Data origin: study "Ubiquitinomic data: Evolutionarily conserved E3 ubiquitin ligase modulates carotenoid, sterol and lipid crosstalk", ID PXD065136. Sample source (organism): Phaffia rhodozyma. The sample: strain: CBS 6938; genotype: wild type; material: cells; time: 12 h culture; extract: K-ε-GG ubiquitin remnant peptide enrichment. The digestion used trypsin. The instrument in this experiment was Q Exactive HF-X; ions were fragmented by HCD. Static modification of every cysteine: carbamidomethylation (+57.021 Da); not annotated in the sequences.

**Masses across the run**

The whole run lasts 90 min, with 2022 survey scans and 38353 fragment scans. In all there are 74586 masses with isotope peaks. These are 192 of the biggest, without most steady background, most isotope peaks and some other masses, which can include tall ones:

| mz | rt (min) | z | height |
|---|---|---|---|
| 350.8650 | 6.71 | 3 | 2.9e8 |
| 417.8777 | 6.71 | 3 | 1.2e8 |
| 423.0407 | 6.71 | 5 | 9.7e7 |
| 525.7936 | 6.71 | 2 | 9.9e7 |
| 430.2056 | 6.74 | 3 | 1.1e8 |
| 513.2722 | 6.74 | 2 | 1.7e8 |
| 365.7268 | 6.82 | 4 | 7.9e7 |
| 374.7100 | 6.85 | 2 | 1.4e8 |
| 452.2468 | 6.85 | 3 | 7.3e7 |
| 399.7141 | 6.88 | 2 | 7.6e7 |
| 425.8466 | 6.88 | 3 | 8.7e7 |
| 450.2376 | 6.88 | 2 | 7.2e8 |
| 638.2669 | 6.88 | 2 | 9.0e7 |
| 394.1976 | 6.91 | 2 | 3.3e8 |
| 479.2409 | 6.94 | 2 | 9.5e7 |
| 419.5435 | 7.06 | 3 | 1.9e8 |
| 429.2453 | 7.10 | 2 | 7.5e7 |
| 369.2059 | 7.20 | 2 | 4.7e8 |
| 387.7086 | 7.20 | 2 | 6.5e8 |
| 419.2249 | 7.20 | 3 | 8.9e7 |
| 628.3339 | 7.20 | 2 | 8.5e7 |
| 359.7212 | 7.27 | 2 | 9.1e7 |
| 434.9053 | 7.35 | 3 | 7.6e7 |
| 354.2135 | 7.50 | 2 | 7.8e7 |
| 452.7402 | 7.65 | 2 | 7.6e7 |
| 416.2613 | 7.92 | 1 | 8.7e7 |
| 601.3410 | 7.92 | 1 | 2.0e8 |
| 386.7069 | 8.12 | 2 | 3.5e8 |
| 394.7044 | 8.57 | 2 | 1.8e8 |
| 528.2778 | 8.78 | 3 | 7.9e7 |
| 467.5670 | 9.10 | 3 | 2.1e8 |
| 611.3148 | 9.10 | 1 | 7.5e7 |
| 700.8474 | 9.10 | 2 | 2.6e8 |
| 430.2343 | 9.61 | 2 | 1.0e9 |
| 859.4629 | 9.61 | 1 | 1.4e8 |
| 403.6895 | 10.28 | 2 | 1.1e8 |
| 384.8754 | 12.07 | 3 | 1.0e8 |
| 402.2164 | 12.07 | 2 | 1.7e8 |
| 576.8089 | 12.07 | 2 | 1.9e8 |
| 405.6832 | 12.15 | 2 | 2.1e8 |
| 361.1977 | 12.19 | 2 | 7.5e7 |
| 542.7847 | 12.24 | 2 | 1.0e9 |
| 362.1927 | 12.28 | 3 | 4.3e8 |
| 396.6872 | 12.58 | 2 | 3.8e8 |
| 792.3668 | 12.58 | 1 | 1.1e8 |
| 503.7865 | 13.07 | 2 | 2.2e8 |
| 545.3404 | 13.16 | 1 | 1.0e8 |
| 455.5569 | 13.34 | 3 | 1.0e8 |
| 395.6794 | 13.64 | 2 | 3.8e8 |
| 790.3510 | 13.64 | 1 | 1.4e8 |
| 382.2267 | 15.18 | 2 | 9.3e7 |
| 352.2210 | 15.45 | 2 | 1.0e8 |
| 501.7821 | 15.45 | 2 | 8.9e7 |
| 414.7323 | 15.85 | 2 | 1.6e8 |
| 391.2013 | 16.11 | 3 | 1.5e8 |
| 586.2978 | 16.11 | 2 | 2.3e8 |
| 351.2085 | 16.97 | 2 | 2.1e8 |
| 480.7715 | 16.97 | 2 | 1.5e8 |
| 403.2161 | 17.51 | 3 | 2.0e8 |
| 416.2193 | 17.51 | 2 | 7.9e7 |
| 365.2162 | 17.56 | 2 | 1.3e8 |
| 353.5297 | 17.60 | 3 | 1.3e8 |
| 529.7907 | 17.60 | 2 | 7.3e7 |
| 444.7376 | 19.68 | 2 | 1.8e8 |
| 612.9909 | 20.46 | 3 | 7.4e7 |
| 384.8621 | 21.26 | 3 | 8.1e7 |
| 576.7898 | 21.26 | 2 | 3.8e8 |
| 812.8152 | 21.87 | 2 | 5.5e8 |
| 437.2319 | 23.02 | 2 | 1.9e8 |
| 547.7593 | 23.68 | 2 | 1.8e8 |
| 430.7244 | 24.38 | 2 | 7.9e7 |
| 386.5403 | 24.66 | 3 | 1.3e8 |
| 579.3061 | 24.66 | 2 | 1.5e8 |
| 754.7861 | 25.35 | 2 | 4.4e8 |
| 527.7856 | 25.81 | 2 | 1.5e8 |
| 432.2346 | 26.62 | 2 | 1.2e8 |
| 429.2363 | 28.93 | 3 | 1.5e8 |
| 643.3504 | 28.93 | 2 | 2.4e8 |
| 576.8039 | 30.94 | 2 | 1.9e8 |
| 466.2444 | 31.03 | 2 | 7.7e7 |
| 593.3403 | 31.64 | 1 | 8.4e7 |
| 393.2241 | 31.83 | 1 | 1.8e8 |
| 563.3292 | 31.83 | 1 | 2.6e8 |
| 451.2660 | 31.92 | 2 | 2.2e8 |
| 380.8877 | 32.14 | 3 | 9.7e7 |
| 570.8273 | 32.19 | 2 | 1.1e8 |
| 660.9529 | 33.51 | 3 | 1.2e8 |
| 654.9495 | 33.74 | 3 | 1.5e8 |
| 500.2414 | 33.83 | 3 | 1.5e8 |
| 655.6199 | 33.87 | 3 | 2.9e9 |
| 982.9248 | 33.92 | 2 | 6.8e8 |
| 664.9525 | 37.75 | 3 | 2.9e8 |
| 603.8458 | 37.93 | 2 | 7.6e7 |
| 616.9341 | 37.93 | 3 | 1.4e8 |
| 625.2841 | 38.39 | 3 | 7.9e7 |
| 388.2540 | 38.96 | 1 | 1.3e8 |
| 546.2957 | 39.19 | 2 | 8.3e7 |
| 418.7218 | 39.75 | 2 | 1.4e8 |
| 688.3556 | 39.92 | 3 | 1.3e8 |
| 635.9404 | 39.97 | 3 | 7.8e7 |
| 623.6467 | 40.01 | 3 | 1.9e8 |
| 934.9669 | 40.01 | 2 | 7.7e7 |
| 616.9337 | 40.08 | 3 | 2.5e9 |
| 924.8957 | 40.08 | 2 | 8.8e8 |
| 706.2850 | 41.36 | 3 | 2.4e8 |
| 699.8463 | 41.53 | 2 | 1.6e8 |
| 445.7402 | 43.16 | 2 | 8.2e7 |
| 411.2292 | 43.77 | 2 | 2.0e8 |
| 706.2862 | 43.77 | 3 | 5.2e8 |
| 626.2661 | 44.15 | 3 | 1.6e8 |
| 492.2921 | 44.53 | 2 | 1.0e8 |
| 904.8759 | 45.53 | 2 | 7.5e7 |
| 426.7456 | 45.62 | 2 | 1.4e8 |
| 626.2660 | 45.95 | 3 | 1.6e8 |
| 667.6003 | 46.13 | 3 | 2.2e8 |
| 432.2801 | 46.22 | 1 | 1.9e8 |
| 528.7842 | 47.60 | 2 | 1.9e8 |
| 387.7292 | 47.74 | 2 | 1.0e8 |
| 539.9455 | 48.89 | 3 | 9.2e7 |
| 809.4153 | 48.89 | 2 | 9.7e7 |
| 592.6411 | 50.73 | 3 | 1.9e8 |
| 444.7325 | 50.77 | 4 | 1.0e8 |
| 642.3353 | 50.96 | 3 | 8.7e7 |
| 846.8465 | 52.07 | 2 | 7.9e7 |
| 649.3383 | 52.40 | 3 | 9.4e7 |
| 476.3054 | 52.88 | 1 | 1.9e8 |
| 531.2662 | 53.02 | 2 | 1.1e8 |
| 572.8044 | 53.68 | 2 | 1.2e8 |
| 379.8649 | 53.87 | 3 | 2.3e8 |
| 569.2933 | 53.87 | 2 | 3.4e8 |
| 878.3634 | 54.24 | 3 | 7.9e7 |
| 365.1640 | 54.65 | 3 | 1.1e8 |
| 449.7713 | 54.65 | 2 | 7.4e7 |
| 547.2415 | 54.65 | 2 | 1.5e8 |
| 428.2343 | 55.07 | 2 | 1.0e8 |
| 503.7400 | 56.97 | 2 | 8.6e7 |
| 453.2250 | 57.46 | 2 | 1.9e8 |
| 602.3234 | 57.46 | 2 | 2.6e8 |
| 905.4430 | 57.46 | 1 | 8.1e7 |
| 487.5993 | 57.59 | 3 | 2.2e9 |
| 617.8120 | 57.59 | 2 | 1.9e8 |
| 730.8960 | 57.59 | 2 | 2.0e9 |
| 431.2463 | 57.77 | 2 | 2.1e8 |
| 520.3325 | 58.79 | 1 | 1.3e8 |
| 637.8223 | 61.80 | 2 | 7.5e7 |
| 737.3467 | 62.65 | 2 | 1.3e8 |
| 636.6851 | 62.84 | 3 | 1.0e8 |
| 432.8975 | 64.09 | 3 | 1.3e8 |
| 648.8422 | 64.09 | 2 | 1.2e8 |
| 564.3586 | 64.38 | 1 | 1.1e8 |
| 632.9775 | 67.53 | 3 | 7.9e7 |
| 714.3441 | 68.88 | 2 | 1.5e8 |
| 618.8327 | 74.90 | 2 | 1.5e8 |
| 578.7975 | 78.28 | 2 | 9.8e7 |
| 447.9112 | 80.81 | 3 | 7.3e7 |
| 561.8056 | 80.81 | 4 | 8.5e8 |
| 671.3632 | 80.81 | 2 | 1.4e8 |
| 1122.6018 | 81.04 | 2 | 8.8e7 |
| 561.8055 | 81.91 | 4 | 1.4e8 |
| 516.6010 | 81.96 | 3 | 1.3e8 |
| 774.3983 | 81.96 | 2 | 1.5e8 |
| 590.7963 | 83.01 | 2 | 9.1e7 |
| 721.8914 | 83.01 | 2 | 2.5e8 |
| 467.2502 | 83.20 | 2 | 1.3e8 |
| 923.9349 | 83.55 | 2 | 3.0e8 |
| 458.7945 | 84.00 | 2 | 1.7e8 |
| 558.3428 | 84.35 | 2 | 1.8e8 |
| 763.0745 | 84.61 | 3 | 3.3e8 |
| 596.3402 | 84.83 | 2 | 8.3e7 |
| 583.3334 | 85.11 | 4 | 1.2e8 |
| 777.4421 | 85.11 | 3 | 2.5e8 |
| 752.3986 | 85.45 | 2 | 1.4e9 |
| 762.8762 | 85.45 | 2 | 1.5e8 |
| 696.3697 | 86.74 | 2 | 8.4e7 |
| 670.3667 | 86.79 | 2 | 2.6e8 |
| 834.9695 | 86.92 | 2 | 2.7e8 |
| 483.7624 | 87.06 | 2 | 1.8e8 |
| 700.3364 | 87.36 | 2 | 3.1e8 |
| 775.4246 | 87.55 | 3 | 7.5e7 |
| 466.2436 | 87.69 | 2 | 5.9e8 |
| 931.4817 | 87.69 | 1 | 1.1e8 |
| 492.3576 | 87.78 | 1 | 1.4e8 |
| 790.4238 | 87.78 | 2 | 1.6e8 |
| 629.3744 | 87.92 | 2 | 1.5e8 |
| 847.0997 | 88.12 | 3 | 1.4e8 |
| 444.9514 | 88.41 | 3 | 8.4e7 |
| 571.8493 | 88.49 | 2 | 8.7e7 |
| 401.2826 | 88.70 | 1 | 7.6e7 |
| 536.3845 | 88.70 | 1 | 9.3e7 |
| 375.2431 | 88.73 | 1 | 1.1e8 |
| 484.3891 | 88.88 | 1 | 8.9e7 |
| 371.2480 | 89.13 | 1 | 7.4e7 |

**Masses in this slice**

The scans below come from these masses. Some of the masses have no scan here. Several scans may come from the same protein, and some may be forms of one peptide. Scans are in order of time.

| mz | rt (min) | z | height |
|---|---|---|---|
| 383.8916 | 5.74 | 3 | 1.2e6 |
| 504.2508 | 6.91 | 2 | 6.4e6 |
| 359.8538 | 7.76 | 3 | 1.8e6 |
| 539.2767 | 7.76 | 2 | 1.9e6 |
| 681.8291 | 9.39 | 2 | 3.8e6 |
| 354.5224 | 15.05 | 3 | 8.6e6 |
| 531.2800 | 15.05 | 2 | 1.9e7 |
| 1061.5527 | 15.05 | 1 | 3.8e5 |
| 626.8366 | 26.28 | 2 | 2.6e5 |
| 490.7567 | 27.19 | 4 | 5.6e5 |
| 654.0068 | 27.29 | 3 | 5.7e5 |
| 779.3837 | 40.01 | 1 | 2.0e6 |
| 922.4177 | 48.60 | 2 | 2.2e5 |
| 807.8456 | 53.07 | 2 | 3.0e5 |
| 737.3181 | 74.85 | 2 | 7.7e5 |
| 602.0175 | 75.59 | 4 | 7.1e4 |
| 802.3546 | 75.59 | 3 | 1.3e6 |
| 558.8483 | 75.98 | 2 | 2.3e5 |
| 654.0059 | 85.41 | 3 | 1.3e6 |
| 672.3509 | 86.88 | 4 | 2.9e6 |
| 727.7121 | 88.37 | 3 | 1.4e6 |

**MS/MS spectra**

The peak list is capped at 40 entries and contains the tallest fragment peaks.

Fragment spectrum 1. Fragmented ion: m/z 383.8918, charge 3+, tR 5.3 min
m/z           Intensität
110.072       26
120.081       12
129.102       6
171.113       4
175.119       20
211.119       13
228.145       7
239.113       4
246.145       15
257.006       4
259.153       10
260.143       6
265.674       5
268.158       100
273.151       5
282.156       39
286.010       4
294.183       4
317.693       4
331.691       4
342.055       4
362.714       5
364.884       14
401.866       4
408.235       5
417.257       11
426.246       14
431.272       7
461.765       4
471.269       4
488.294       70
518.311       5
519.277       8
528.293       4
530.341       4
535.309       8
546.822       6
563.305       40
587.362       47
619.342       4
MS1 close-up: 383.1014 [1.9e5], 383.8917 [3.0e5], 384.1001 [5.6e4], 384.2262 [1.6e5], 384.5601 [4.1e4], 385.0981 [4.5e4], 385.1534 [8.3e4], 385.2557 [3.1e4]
Likeliest peptide: ARPTHVAK[+114.0429]R
Match confidence: almost certain
From: Hexose carrier protein (A0A0F7SP73, Phaffia rhodozyma)
Peak identities: 488.294 is y_3; 587.362 is y_4; 563.305 is b_5; 282.156 is b_5^2; 110.072 is Imm-H; 175.119 is y_1; 426.246 is b_4; 211.119 is b_2-NH3; 417.257 is y_2; 535.309 is a_5; 228.145 is b_2; 408.235 is b_4-H2O; 362.714 is y_5^2; 273.151 is b_5-H2O^2; 471.269 is y_3-NH3; 331.691 is b_6^2; 294.183 is y_4^2; 461.765 is y_7^2; 239.113 is TH internal; 171.113 is VA internal

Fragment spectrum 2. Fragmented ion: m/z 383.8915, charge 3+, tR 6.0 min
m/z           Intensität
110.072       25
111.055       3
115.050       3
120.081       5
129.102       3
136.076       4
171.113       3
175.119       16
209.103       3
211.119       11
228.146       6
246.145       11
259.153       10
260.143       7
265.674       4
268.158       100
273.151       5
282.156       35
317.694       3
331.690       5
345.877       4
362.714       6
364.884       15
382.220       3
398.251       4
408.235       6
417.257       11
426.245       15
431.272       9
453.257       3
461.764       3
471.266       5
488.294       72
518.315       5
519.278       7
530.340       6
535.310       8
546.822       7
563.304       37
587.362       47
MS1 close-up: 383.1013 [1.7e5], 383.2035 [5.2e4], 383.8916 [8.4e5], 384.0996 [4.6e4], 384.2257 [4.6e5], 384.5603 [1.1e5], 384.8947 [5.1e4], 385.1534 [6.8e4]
Same precursor as scan 1. The peaks in common include scan 1's b_5^2, b_6^2, y_1, y_2, y_3, y_4, y_5^2 and y_7^2.
Likeliest peptide: ARPTHVAK[+114.0429]R
Match confidence: almost certain
From: Hexose carrier protein (A0A0F7SP73, Phaffia rhodozyma)
Peak identities: 488.294 is y_3; 587.362 is y_4; 563.304 is b_5; 282.156 is b_5^2; 110.072 is Imm-H; 175.119 is y_1; 426.245 is b_4; 211.119 is b_2-NH3; 417.257 is y_2; 535.310 is a_5; 228.146 is b_2; 362.714 is y_5^2; 408.235 is b_4-H2O; 471.266 is y_3-NH3; 273.151 is b_5-H2O^2; 331.690 is b_6^2; 398.251 is a_4; 461.764 is y_7^2; 171.113 is VA internal

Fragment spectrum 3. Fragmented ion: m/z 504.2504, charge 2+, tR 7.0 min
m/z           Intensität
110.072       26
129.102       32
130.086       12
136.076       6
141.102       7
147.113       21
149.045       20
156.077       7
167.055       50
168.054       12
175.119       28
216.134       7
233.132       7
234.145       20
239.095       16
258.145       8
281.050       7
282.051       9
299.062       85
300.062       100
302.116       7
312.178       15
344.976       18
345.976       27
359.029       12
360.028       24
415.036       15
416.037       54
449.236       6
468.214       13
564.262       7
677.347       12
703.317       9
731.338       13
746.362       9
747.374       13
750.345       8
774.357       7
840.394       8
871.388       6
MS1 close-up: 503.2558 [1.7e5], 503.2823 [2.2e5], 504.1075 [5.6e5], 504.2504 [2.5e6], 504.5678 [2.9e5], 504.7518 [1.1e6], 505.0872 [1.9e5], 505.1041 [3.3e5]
Likeliest peptide: RTAMENASK
Match confidence: highly likely
From: ATP synthase subunit gamma (A0A0F7SJ90, Phaffia rhodozyma)
Peak identities: 129.102 is y_1-H2O; 147.113 is y_1; 234.145 is y_2; 130.086 is y_1-NH3; 746.362 is a_7; 703.317 is b_6; 750.345 is y_7; 216.134 is y_2-H2O; 774.357 is b_7

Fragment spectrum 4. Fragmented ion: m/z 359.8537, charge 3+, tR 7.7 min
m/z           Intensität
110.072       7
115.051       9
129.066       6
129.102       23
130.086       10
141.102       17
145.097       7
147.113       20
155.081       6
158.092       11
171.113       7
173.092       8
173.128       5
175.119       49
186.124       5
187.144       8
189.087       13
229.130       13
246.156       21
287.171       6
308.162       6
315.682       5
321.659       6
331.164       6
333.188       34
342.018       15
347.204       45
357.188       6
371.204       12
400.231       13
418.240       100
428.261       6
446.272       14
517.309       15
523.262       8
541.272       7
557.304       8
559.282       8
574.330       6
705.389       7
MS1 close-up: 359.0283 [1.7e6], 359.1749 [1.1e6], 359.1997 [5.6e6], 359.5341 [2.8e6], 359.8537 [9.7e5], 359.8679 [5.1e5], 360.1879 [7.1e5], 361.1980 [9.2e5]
Likeliest peptide: K[+114.0429]NM[+15.9949]QLSAR
Match confidence: almost certain
From: Hexose carrier protein (A0A0F7SP73, Phaffia rhodozyma)
Peak identities: 175.119 is y_1; 333.188 is y_3; 246.156 is y_2; 446.272 is y_4; 229.130 is y_2-NH3; 158.092 is y_1-NH3; 557.304 is y_5-NH3; 357.188 is b_2; 428.261 is y_4-H2O; 574.330 is y_5

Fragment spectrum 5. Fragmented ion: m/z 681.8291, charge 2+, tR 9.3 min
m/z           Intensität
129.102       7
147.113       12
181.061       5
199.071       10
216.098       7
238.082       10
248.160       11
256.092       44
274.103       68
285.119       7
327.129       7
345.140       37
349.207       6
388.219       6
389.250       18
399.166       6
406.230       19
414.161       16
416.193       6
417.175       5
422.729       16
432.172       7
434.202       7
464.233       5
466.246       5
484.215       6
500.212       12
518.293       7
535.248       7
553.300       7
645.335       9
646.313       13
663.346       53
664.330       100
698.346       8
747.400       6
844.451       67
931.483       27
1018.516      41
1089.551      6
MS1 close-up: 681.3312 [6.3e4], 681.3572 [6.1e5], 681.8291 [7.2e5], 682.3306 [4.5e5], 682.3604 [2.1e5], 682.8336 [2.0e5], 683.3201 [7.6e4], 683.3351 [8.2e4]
Likeliest peptide: [+42.0106]-SSGASSPTQEK[+114.0429]K
Match confidence: almost certain
From: Hexose carrier protein (A0A0F7SP73, Phaffia rhodozyma)
Peak identities: 274.103 is b_3; 844.451 is y_6; 256.092 is b_3-H2O; 1018.516 is y_8; 345.140 is b_4; 931.483 is y_7; 389.250 is y_2; 422.729 is y_6^2; 414.161 is b_5-H2O; 147.113 is y_1; 199.071 is b_2-H2O; 698.346 is PTQEK[+114.0429] internal; 216.098 is SGA internal; 432.172 is b_5; 129.102 is y_1-H2O; 518.293 is y_3; 327.129 is b_4-H2O; 747.400 is y_5; 1089.551 is y_9; 466.246 is y_7^2

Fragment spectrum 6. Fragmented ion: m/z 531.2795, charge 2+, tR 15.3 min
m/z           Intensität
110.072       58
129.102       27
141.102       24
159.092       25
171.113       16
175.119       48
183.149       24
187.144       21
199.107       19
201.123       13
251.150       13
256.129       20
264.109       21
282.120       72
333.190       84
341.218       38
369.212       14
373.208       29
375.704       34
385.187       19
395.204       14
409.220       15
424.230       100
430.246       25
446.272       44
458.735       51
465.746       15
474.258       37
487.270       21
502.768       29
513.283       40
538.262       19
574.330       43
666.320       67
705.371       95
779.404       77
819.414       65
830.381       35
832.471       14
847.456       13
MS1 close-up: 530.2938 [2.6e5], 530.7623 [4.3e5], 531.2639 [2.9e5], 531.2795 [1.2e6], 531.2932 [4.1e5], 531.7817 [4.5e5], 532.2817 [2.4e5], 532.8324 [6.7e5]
Compared with scan 4, the neutral mass is about 15.99 Da lighter. Recurring here: scan 4's y_1, y_3, y_4 and y_5.
Likeliest peptide: K[+114.0429]NMQLSAR
Match confidence: almost certain
From: Hexose carrier protein (A0A0F7SP73, Phaffia rhodozyma)
Peak identities: 705.371 is y_6; 333.190 is y_3; 819.414 is y_7; 175.119 is y_1; 446.272 is y_4; 574.330 is y_5

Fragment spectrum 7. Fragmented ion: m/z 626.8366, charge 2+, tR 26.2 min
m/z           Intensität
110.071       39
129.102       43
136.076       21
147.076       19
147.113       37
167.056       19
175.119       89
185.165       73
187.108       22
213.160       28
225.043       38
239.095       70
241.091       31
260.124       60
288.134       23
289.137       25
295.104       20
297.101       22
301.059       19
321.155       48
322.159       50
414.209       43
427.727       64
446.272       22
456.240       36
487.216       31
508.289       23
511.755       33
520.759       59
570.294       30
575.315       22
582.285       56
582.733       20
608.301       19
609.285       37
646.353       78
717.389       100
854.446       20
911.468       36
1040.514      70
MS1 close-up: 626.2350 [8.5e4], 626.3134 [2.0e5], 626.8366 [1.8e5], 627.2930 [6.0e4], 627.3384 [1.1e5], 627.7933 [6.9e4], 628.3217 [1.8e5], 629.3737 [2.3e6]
Likeliest peptide: LVEGHAAEISAR
Match confidence: almost certain
From: ATP synthase subunit gamma (A0A0F7SJ90, Phaffia rhodozyma)
Peak identities: 717.389 is y_7; 175.119 is y_1; 646.353 is y_6; 185.165 is a_2; 1040.514 is y_10; 427.727 is y_8^2; 520.759 is y_10^2; 110.071 is Imm-H; 911.468 is y_9; 456.240 is y_9^2; 511.755 is y_10-H2O^2; 570.294 is y_11^2; 213.160 is b_2; 575.315 is y_5; 446.272 is y_4; 854.446 is y_8

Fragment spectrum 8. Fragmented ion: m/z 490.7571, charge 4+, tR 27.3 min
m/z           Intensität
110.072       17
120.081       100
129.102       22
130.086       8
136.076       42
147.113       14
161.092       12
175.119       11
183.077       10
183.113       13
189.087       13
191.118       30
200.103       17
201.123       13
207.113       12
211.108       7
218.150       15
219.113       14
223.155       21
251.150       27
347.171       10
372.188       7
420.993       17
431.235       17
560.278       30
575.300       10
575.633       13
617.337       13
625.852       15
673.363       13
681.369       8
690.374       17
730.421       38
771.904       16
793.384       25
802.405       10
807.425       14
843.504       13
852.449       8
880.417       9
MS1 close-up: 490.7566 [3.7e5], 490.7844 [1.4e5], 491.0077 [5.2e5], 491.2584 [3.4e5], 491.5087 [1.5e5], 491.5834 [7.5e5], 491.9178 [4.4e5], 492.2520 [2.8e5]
Likeliest peptide: FAQAYEEK[+114.0429]ARPTHVAK
Match confidence: highly likely
From: Hexose carrier protein (A0A0F7SP73, Phaffia rhodozyma)
Peak identities: 120.081 is Imm-F; 136.076 is Imm-Y; 191.118 is a_2; 129.102 is y_1-H2O; 110.072 is Imm-H; 200.103 is AQ internal; 690.374 is y_11^2; 771.904 is y_12^2; 218.150 is y_2; 625.852 is y_10^2; 147.113 is y_1; 219.113 is b_2; 807.425 is y_13^2; 617.337 is y_10-NH3^2; 201.123 is y_2-NH3; 347.171 is b_3; 130.086 is y_1-NH3; 681.369 is y_11-H2O^2; 372.188 is EK[+114.0429] internal

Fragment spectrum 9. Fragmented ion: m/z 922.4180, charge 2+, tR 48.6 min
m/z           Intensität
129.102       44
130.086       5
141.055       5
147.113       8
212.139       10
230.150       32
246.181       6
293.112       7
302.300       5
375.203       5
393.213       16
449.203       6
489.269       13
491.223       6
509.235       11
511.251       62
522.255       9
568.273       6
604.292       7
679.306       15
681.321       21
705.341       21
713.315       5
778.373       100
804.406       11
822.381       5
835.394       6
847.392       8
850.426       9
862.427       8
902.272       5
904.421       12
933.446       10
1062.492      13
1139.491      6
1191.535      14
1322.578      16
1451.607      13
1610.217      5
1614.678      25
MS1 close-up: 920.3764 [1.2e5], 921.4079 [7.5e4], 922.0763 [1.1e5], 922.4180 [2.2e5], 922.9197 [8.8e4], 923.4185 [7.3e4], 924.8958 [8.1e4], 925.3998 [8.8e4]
Likeliest peptide: TKYEMEEEVTDDQVK
Match confidence: almost certain
From: ATP synthase subunit gamma (A0A0F7SJ90, Phaffia rhodozyma)
Peak identities: 129.102 is y_1-H2O; 230.150 is b_2; 1614.678 is y_13; 705.341 is y_6; 393.213 is b_3; 1322.578 is y_11; 1191.535 is y_10; 1451.607 is y_12; 1062.492 is y_9; 489.269 is y_4; 804.406 is y_7; 933.446 is y_8; 212.139 is b_2-H2O; 522.255 is b_4; 147.113 is y_1; 293.112 is YE internal; 604.292 is y_5; 1139.491 is b_9; 246.181 is y_2; 130.086 is y_1-NH3; 375.203 is b_3-H2O

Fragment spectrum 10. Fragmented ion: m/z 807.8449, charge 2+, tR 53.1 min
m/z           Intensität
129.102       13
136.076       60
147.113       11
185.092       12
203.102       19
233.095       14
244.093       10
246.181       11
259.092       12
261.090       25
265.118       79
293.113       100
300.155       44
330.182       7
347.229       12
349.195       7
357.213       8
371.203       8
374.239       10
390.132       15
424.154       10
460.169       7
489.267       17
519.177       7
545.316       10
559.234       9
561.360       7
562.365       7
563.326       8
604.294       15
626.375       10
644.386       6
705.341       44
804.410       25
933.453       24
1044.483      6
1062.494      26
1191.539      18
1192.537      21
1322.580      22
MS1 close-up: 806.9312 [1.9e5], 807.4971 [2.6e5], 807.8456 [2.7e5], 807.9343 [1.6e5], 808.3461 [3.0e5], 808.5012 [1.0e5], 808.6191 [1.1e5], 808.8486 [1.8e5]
Against scan 9, the neutral mass is about 229.15 Da lighter. Shared peaks include scan 9's y_4, y_5, y_6, y_7, y_8, y_9, y_10 and y_11. Shifted by that mass: that scan's b_4 to 293.113 (b_2 here).
Likeliest peptide: YEMEEEVTDDQVK
Match confidence: almost certain
From: ATP synthase subunit gamma (A0A0F7SJ90, Phaffia rhodozyma)
Peak identities: 293.113 is b_2; 265.118 is a_2; 136.076 is Imm-Y; 705.341 is y_6; 1062.494 is y_9; 261.090 is EM internal; 804.410 is y_7; 933.453 is y_8; 1322.580 is y_11; 1192.537 is y_10 isotope; 1191.539 is y_10; 489.267 is y_4; 604.294 is y_5; 390.132 is EME internal; 233.095 is EM-CO internal; 129.102 is y_1-H2O; 259.092 is EE internal; 147.113 is y_1; 246.181 is y_2; 424.154 is b_3; 374.239 is y_3; 244.093 is DQ internal; 357.213 is y_3-NH3; 519.177 is EMEE internal; 460.169 is TDDQ internal; 1044.483 is y_9-H2O

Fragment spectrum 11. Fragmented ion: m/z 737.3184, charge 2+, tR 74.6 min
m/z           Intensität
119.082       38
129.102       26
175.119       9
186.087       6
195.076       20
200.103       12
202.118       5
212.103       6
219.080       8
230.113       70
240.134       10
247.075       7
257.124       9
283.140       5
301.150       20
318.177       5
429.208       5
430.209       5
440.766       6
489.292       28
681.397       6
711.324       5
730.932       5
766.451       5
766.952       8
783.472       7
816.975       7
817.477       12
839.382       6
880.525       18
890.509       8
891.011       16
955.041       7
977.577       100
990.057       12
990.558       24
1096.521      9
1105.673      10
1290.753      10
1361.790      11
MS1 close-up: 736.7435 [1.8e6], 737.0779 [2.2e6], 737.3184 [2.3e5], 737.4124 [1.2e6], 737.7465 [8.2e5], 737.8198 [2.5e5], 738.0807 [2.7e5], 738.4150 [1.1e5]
Likeliest peptide: DMMGSLQMQYNR
Match confidence: highly likely
From: ATP synthase subunit gamma (A0A0F7SJ90, Phaffia rhodozyma)
Peak identities: 175.119 is y_1; 1096.521 is y_9; 219.080 is a_2; 247.075 is b_2; 839.382 is y_6; 711.324 is y_5
Probably mixed in: TQAQFTAVAGQKPPGPVEIIR, charge 3, m/z 736.74; its peaks: 230.113 is b_2; 301.150 is b_3; 429.208 is b_4; 783.472 is y_7; 880.525 is y_8; 977.577 is y_9; 1105.673 is y_10; 1290.753 is y_12; 1361.790 is y_13

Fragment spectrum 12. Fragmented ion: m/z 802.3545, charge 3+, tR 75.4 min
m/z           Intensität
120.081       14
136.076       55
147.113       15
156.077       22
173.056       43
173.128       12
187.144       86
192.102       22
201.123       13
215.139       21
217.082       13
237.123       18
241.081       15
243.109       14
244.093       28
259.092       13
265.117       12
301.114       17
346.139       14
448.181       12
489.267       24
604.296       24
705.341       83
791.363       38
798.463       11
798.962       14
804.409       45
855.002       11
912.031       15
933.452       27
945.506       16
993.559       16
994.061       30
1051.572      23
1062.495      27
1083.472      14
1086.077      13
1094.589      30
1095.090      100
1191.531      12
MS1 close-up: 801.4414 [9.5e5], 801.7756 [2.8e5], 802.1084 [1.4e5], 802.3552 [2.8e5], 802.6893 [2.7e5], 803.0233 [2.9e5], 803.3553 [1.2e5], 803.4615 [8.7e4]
Against scan 9, this peptide measures about 561.22 Da heavier. Recurring here: scan 9's y_1, y_4, y_5, y_6, y_7, y_8, y_9 and y_10. Moved by the same mass: scan 9's b_2 to 791.363 (b_7 here), b_4 to 1083.472 (b_9 here).
Likeliest peptide: DGAGFTK[+114.0429]YEMEEEVTDDQVK
Match confidence: almost certain
From: ATP synthase subunit gamma (A0A0F7SJ90, Phaffia rhodozyma)
Peak identities: 705.341 is y_6; 136.076 is Imm-Y; 804.409 is y_7; 173.056 is b_2; 791.363 is b_7; 244.093 is b_3; 933.452 is y_8; 1062.495 is y_9; 604.296 is y_5; 489.267 is y_4; 301.114 is b_4; 147.113 is y_1; 241.081 is EE-H2O internal; 1083.472 is b_9; 120.081 is Imm-F; 259.092 is EE internal; 217.082 is TD internal; 201.123 is VT internal; 448.181 is b_5; 173.128 is VT-CO internal; 1191.531 is y_10

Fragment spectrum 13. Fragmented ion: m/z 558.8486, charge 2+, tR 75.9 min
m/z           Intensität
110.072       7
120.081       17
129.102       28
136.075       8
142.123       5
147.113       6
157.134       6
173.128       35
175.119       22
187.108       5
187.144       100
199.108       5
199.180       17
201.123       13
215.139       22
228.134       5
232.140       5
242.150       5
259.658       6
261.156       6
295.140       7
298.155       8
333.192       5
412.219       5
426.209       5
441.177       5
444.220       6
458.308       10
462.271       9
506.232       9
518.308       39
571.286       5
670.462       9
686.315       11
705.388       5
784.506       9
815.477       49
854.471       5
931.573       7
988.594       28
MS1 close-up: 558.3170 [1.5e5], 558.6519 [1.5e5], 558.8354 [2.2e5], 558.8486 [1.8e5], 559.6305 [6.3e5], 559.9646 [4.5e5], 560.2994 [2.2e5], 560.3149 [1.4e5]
Likeliest peptide: KGFNIVLIGR
Match confidence: almost certain
From: Very-long-chain 3-oxoacyl-CoA reductase (A0A0F7SVB2, Phaffia rhodozyma)
Peak identities: 988.594 is y_9; 175.119 is y_1; 120.081 is Imm-F; 458.308 is y_4; 784.506 is y_7; 670.462 is y_6; 931.573 is y_8; 232.140 is y_2; 333.192 is b_3

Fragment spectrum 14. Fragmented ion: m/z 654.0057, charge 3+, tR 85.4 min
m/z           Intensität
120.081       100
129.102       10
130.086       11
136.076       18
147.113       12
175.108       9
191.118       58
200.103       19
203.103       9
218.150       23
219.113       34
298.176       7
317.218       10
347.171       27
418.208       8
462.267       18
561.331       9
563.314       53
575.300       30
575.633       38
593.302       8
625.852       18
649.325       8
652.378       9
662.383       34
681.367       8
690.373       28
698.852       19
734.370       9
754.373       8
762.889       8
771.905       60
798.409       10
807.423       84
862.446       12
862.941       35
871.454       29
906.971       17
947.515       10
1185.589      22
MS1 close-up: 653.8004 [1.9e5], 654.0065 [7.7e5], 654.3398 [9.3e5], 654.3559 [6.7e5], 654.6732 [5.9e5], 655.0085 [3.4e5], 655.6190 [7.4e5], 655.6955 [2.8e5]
The same neutral mass as scan 8, in a different charge state, but 58 min later. The peaks in common include scan 8's b_2, b_3, y_1, y_2, y_10^2, y_11^2, y_12^2 and y_13^2.
Likeliest peptide: FAQAYEEK[+114.0429]ARPTHVAK
Match confidence: almost certain
From: Hexose carrier protein (A0A0F7SP73, Phaffia rhodozyma)
Peak identities: 120.081 is Imm-F; 807.423 is y_13^2; 771.905 is y_12^2; 191.118 is a_2; 219.113 is b_2; 871.454 is y_14^2; 690.373 is y_11^2; 347.171 is b_3; 218.150 is y_2; 200.103 is AQ internal; 625.852 is y_10^2; 136.076 is Imm-Y; 906.971 is y_15^2; 147.113 is y_1; 862.446 is y_14-H2O^2; 130.086 is y_1-NH3; 317.218 is y_3; 129.102 is y_1-H2O; 652.378 is y_6; 561.331 is y_9^2; 418.208 is b_4; 681.367 is y_11-H2O^2

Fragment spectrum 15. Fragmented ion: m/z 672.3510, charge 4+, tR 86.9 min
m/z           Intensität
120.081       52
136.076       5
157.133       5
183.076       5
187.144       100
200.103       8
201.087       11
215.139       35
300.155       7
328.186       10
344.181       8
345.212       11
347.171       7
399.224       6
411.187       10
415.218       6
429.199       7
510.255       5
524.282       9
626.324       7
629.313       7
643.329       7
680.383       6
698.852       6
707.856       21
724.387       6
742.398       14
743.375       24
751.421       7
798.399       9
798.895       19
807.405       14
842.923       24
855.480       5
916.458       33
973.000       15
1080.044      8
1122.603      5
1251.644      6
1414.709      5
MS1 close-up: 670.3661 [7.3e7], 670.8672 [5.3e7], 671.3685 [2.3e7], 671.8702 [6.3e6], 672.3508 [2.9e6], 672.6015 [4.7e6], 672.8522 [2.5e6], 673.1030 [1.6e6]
Likeliest peptide: TLEAIDVIFAQAYEEK[+114.0429]ARPTHVA
Match confidence: almost certain
From: Hexose carrier protein (A0A0F7SP73, Phaffia rhodozyma)
Peak identities: 187.144 is a_2; 120.081 is Imm-F; 215.139 is b_2; 916.458 is y_15^2; 743.375 is y_12^2; 842.923 is y_14^2; 707.856 is y_11^2; 798.895 is y_13-NH3^2; 973.000 is y_16^2; 807.405 is y_13^2; 742.398 is b_7; 201.087 is EA internal; 328.186 is IDV internal; 798.399 is y_13-H2O^2; 524.282 is y_5; 200.103 is AQ internal; 1080.044 is y_18^2; 344.181 is b_3; 643.329 is b_6; 429.199 is EAID internal; 751.421 is y_7; 300.155 is AID internal; 626.324 is y_10^2; 347.171 is FAQ internal; 724.387 is b_7-H2O; 680.383 is y_6; 1251.644 is y_10; 415.218 is b_4; 698.852 is y_11-H2O^2; 399.224 is AIDV internal; 136.076 is Imm-Y; 1122.603 is y_9; 183.076 is EA-H2O internal; 1414.709 is y_11; 855.480 is b_8

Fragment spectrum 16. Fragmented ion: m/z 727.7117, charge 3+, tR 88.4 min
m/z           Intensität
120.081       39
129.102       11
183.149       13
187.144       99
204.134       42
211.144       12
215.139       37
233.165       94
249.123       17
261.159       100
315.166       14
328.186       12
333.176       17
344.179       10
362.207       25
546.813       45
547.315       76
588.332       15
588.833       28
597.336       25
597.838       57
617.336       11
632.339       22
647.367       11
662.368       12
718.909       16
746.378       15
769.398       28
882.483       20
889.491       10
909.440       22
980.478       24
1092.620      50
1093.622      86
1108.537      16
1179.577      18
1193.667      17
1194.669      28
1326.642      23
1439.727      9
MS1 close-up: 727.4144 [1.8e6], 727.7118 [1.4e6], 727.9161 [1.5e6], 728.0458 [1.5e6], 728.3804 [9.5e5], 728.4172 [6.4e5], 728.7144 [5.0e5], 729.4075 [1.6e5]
Compared with scan 15, this peptide measures about 505.26 Da lighter. Shared peaks include that scan's b_2 and b_3. Shifted by that mass: scan 15's y_9 to 617.336 (y_4 here), y_10 to 746.378 (y_5 here), y_11 to 909.440 (y_6 here).
Likeliest peptide: TLEAIDVIFAQAYEEK[+114.0429]AR
Match confidence: almost certain
From: Hexose carrier protein (A0A0F7SP73, Phaffia rhodozyma)
Peak identities: 187.144 is a_2; 120.081 is Imm-F; 215.139 is b_2; 980.478 is y_7; 1326.642 is y_10; 909.440 is y_6; 1179.577 is y_9; 1108.537 is y_8; 746.378 is y_5; 328.186 is IDV internal; 617.336 is y_4; 344.179 is b_3; 1439.727 is y_11

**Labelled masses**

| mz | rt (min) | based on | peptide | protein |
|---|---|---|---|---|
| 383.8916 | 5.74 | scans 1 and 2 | ARPTHVAK[+114.0429]R | Hexose carrier protein (A0A0F7SP73) |
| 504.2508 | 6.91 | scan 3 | RTAMENASK | ATP synthase subunit gamma (A0A0F7SJ90) |
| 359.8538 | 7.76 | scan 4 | K[+114.0429]NM[+15.9949]QLSAR | Hexose carrier protein (A0A0F7SP73) |
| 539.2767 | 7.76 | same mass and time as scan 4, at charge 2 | K[+114.0429]NM[+15.9949]QLSAR | Hexose carrier protein (A0A0F7SP73) |
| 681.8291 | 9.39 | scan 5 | [+42.0106]-SSGASSPTQEK[+114.0429]K | Hexose carrier protein (A0A0F7SP73) |
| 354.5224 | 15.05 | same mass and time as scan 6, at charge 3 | K[+114.0429]NMQLSAR | Hexose carrier protein (A0A0F7SP73) |
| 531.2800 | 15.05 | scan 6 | K[+114.0429]NMQLSAR | Hexose carrier protein (A0A0F7SP73) |
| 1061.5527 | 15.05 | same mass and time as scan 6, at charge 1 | K[+114.0429]NMQLSAR | Hexose carrier protein (A0A0F7SP73) |
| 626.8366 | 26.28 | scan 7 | LVEGHAAEISAR | ATP synthase subunit gamma (A0A0F7SJ90) |
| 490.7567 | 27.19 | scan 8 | FAQAYEEK[+114.0429]ARPTHVAK | Hexose carrier protein (A0A0F7SP73) |
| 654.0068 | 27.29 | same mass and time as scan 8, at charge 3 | FAQAYEEK[+114.0429]ARPTHVAK | Hexose carrier protein (A0A0F7SP73) |
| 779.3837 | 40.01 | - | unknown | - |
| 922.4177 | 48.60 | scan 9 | TKYEMEEEVTDDQVK | ATP synthase subunit gamma (A0A0F7SJ90) |
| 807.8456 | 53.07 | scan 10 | YEMEEEVTDDQVK | ATP synthase subunit gamma (A0A0F7SJ90) |
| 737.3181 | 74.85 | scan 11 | DMMGSLQMQYNR | ATP synthase subunit gamma (A0A0F7SJ90) |
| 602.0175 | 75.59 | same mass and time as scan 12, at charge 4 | DGAGFTK[+114.0429]YEMEEEVTDDQVK | ATP synthase subunit gamma (A0A0F7SJ90) |
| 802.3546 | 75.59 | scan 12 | DGAGFTK[+114.0429]YEMEEEVTDDQVK | ATP synthase subunit gamma (A0A0F7SJ90) |
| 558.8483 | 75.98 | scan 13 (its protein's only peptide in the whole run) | KGFNIVLIGR | Very-long-chain 3-oxoacyl-CoA reductase (A0A0F7SVB2) (rests on one peptide) |
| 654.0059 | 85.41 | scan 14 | FAQAYEEK[+114.0429]ARPTHVAK | Hexose carrier protein (A0A0F7SP73) |
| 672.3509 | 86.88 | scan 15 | TLEAIDVIFAQAYEEK[+114.0429]ARPTHVA | Hexose carrier protein (A0A0F7SP73) |
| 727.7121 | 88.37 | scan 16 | TLEAIDVIFAQAYEEK[+114.0429]AR | Hexose carrier protein (A0A0F7SP73) |

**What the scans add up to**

- Scans 1, 2, 4, 5, 6, 8, 14, 15 and 16: 6 peptides of Hexose carrier protein (A0A0F7SP73, Phaffia rhodozyma). These scans cover residues 2-20 and 497-521 of its 575 residues.
- Scans 3, 7, 9, 10, 11 and 12: 6 peptides of ATP synthase subunit gamma (A0A0F7SJ90, Phaffia rhodozyma). These scans cover residues 208-227, 238-258 and 262-273 of its 293 residues.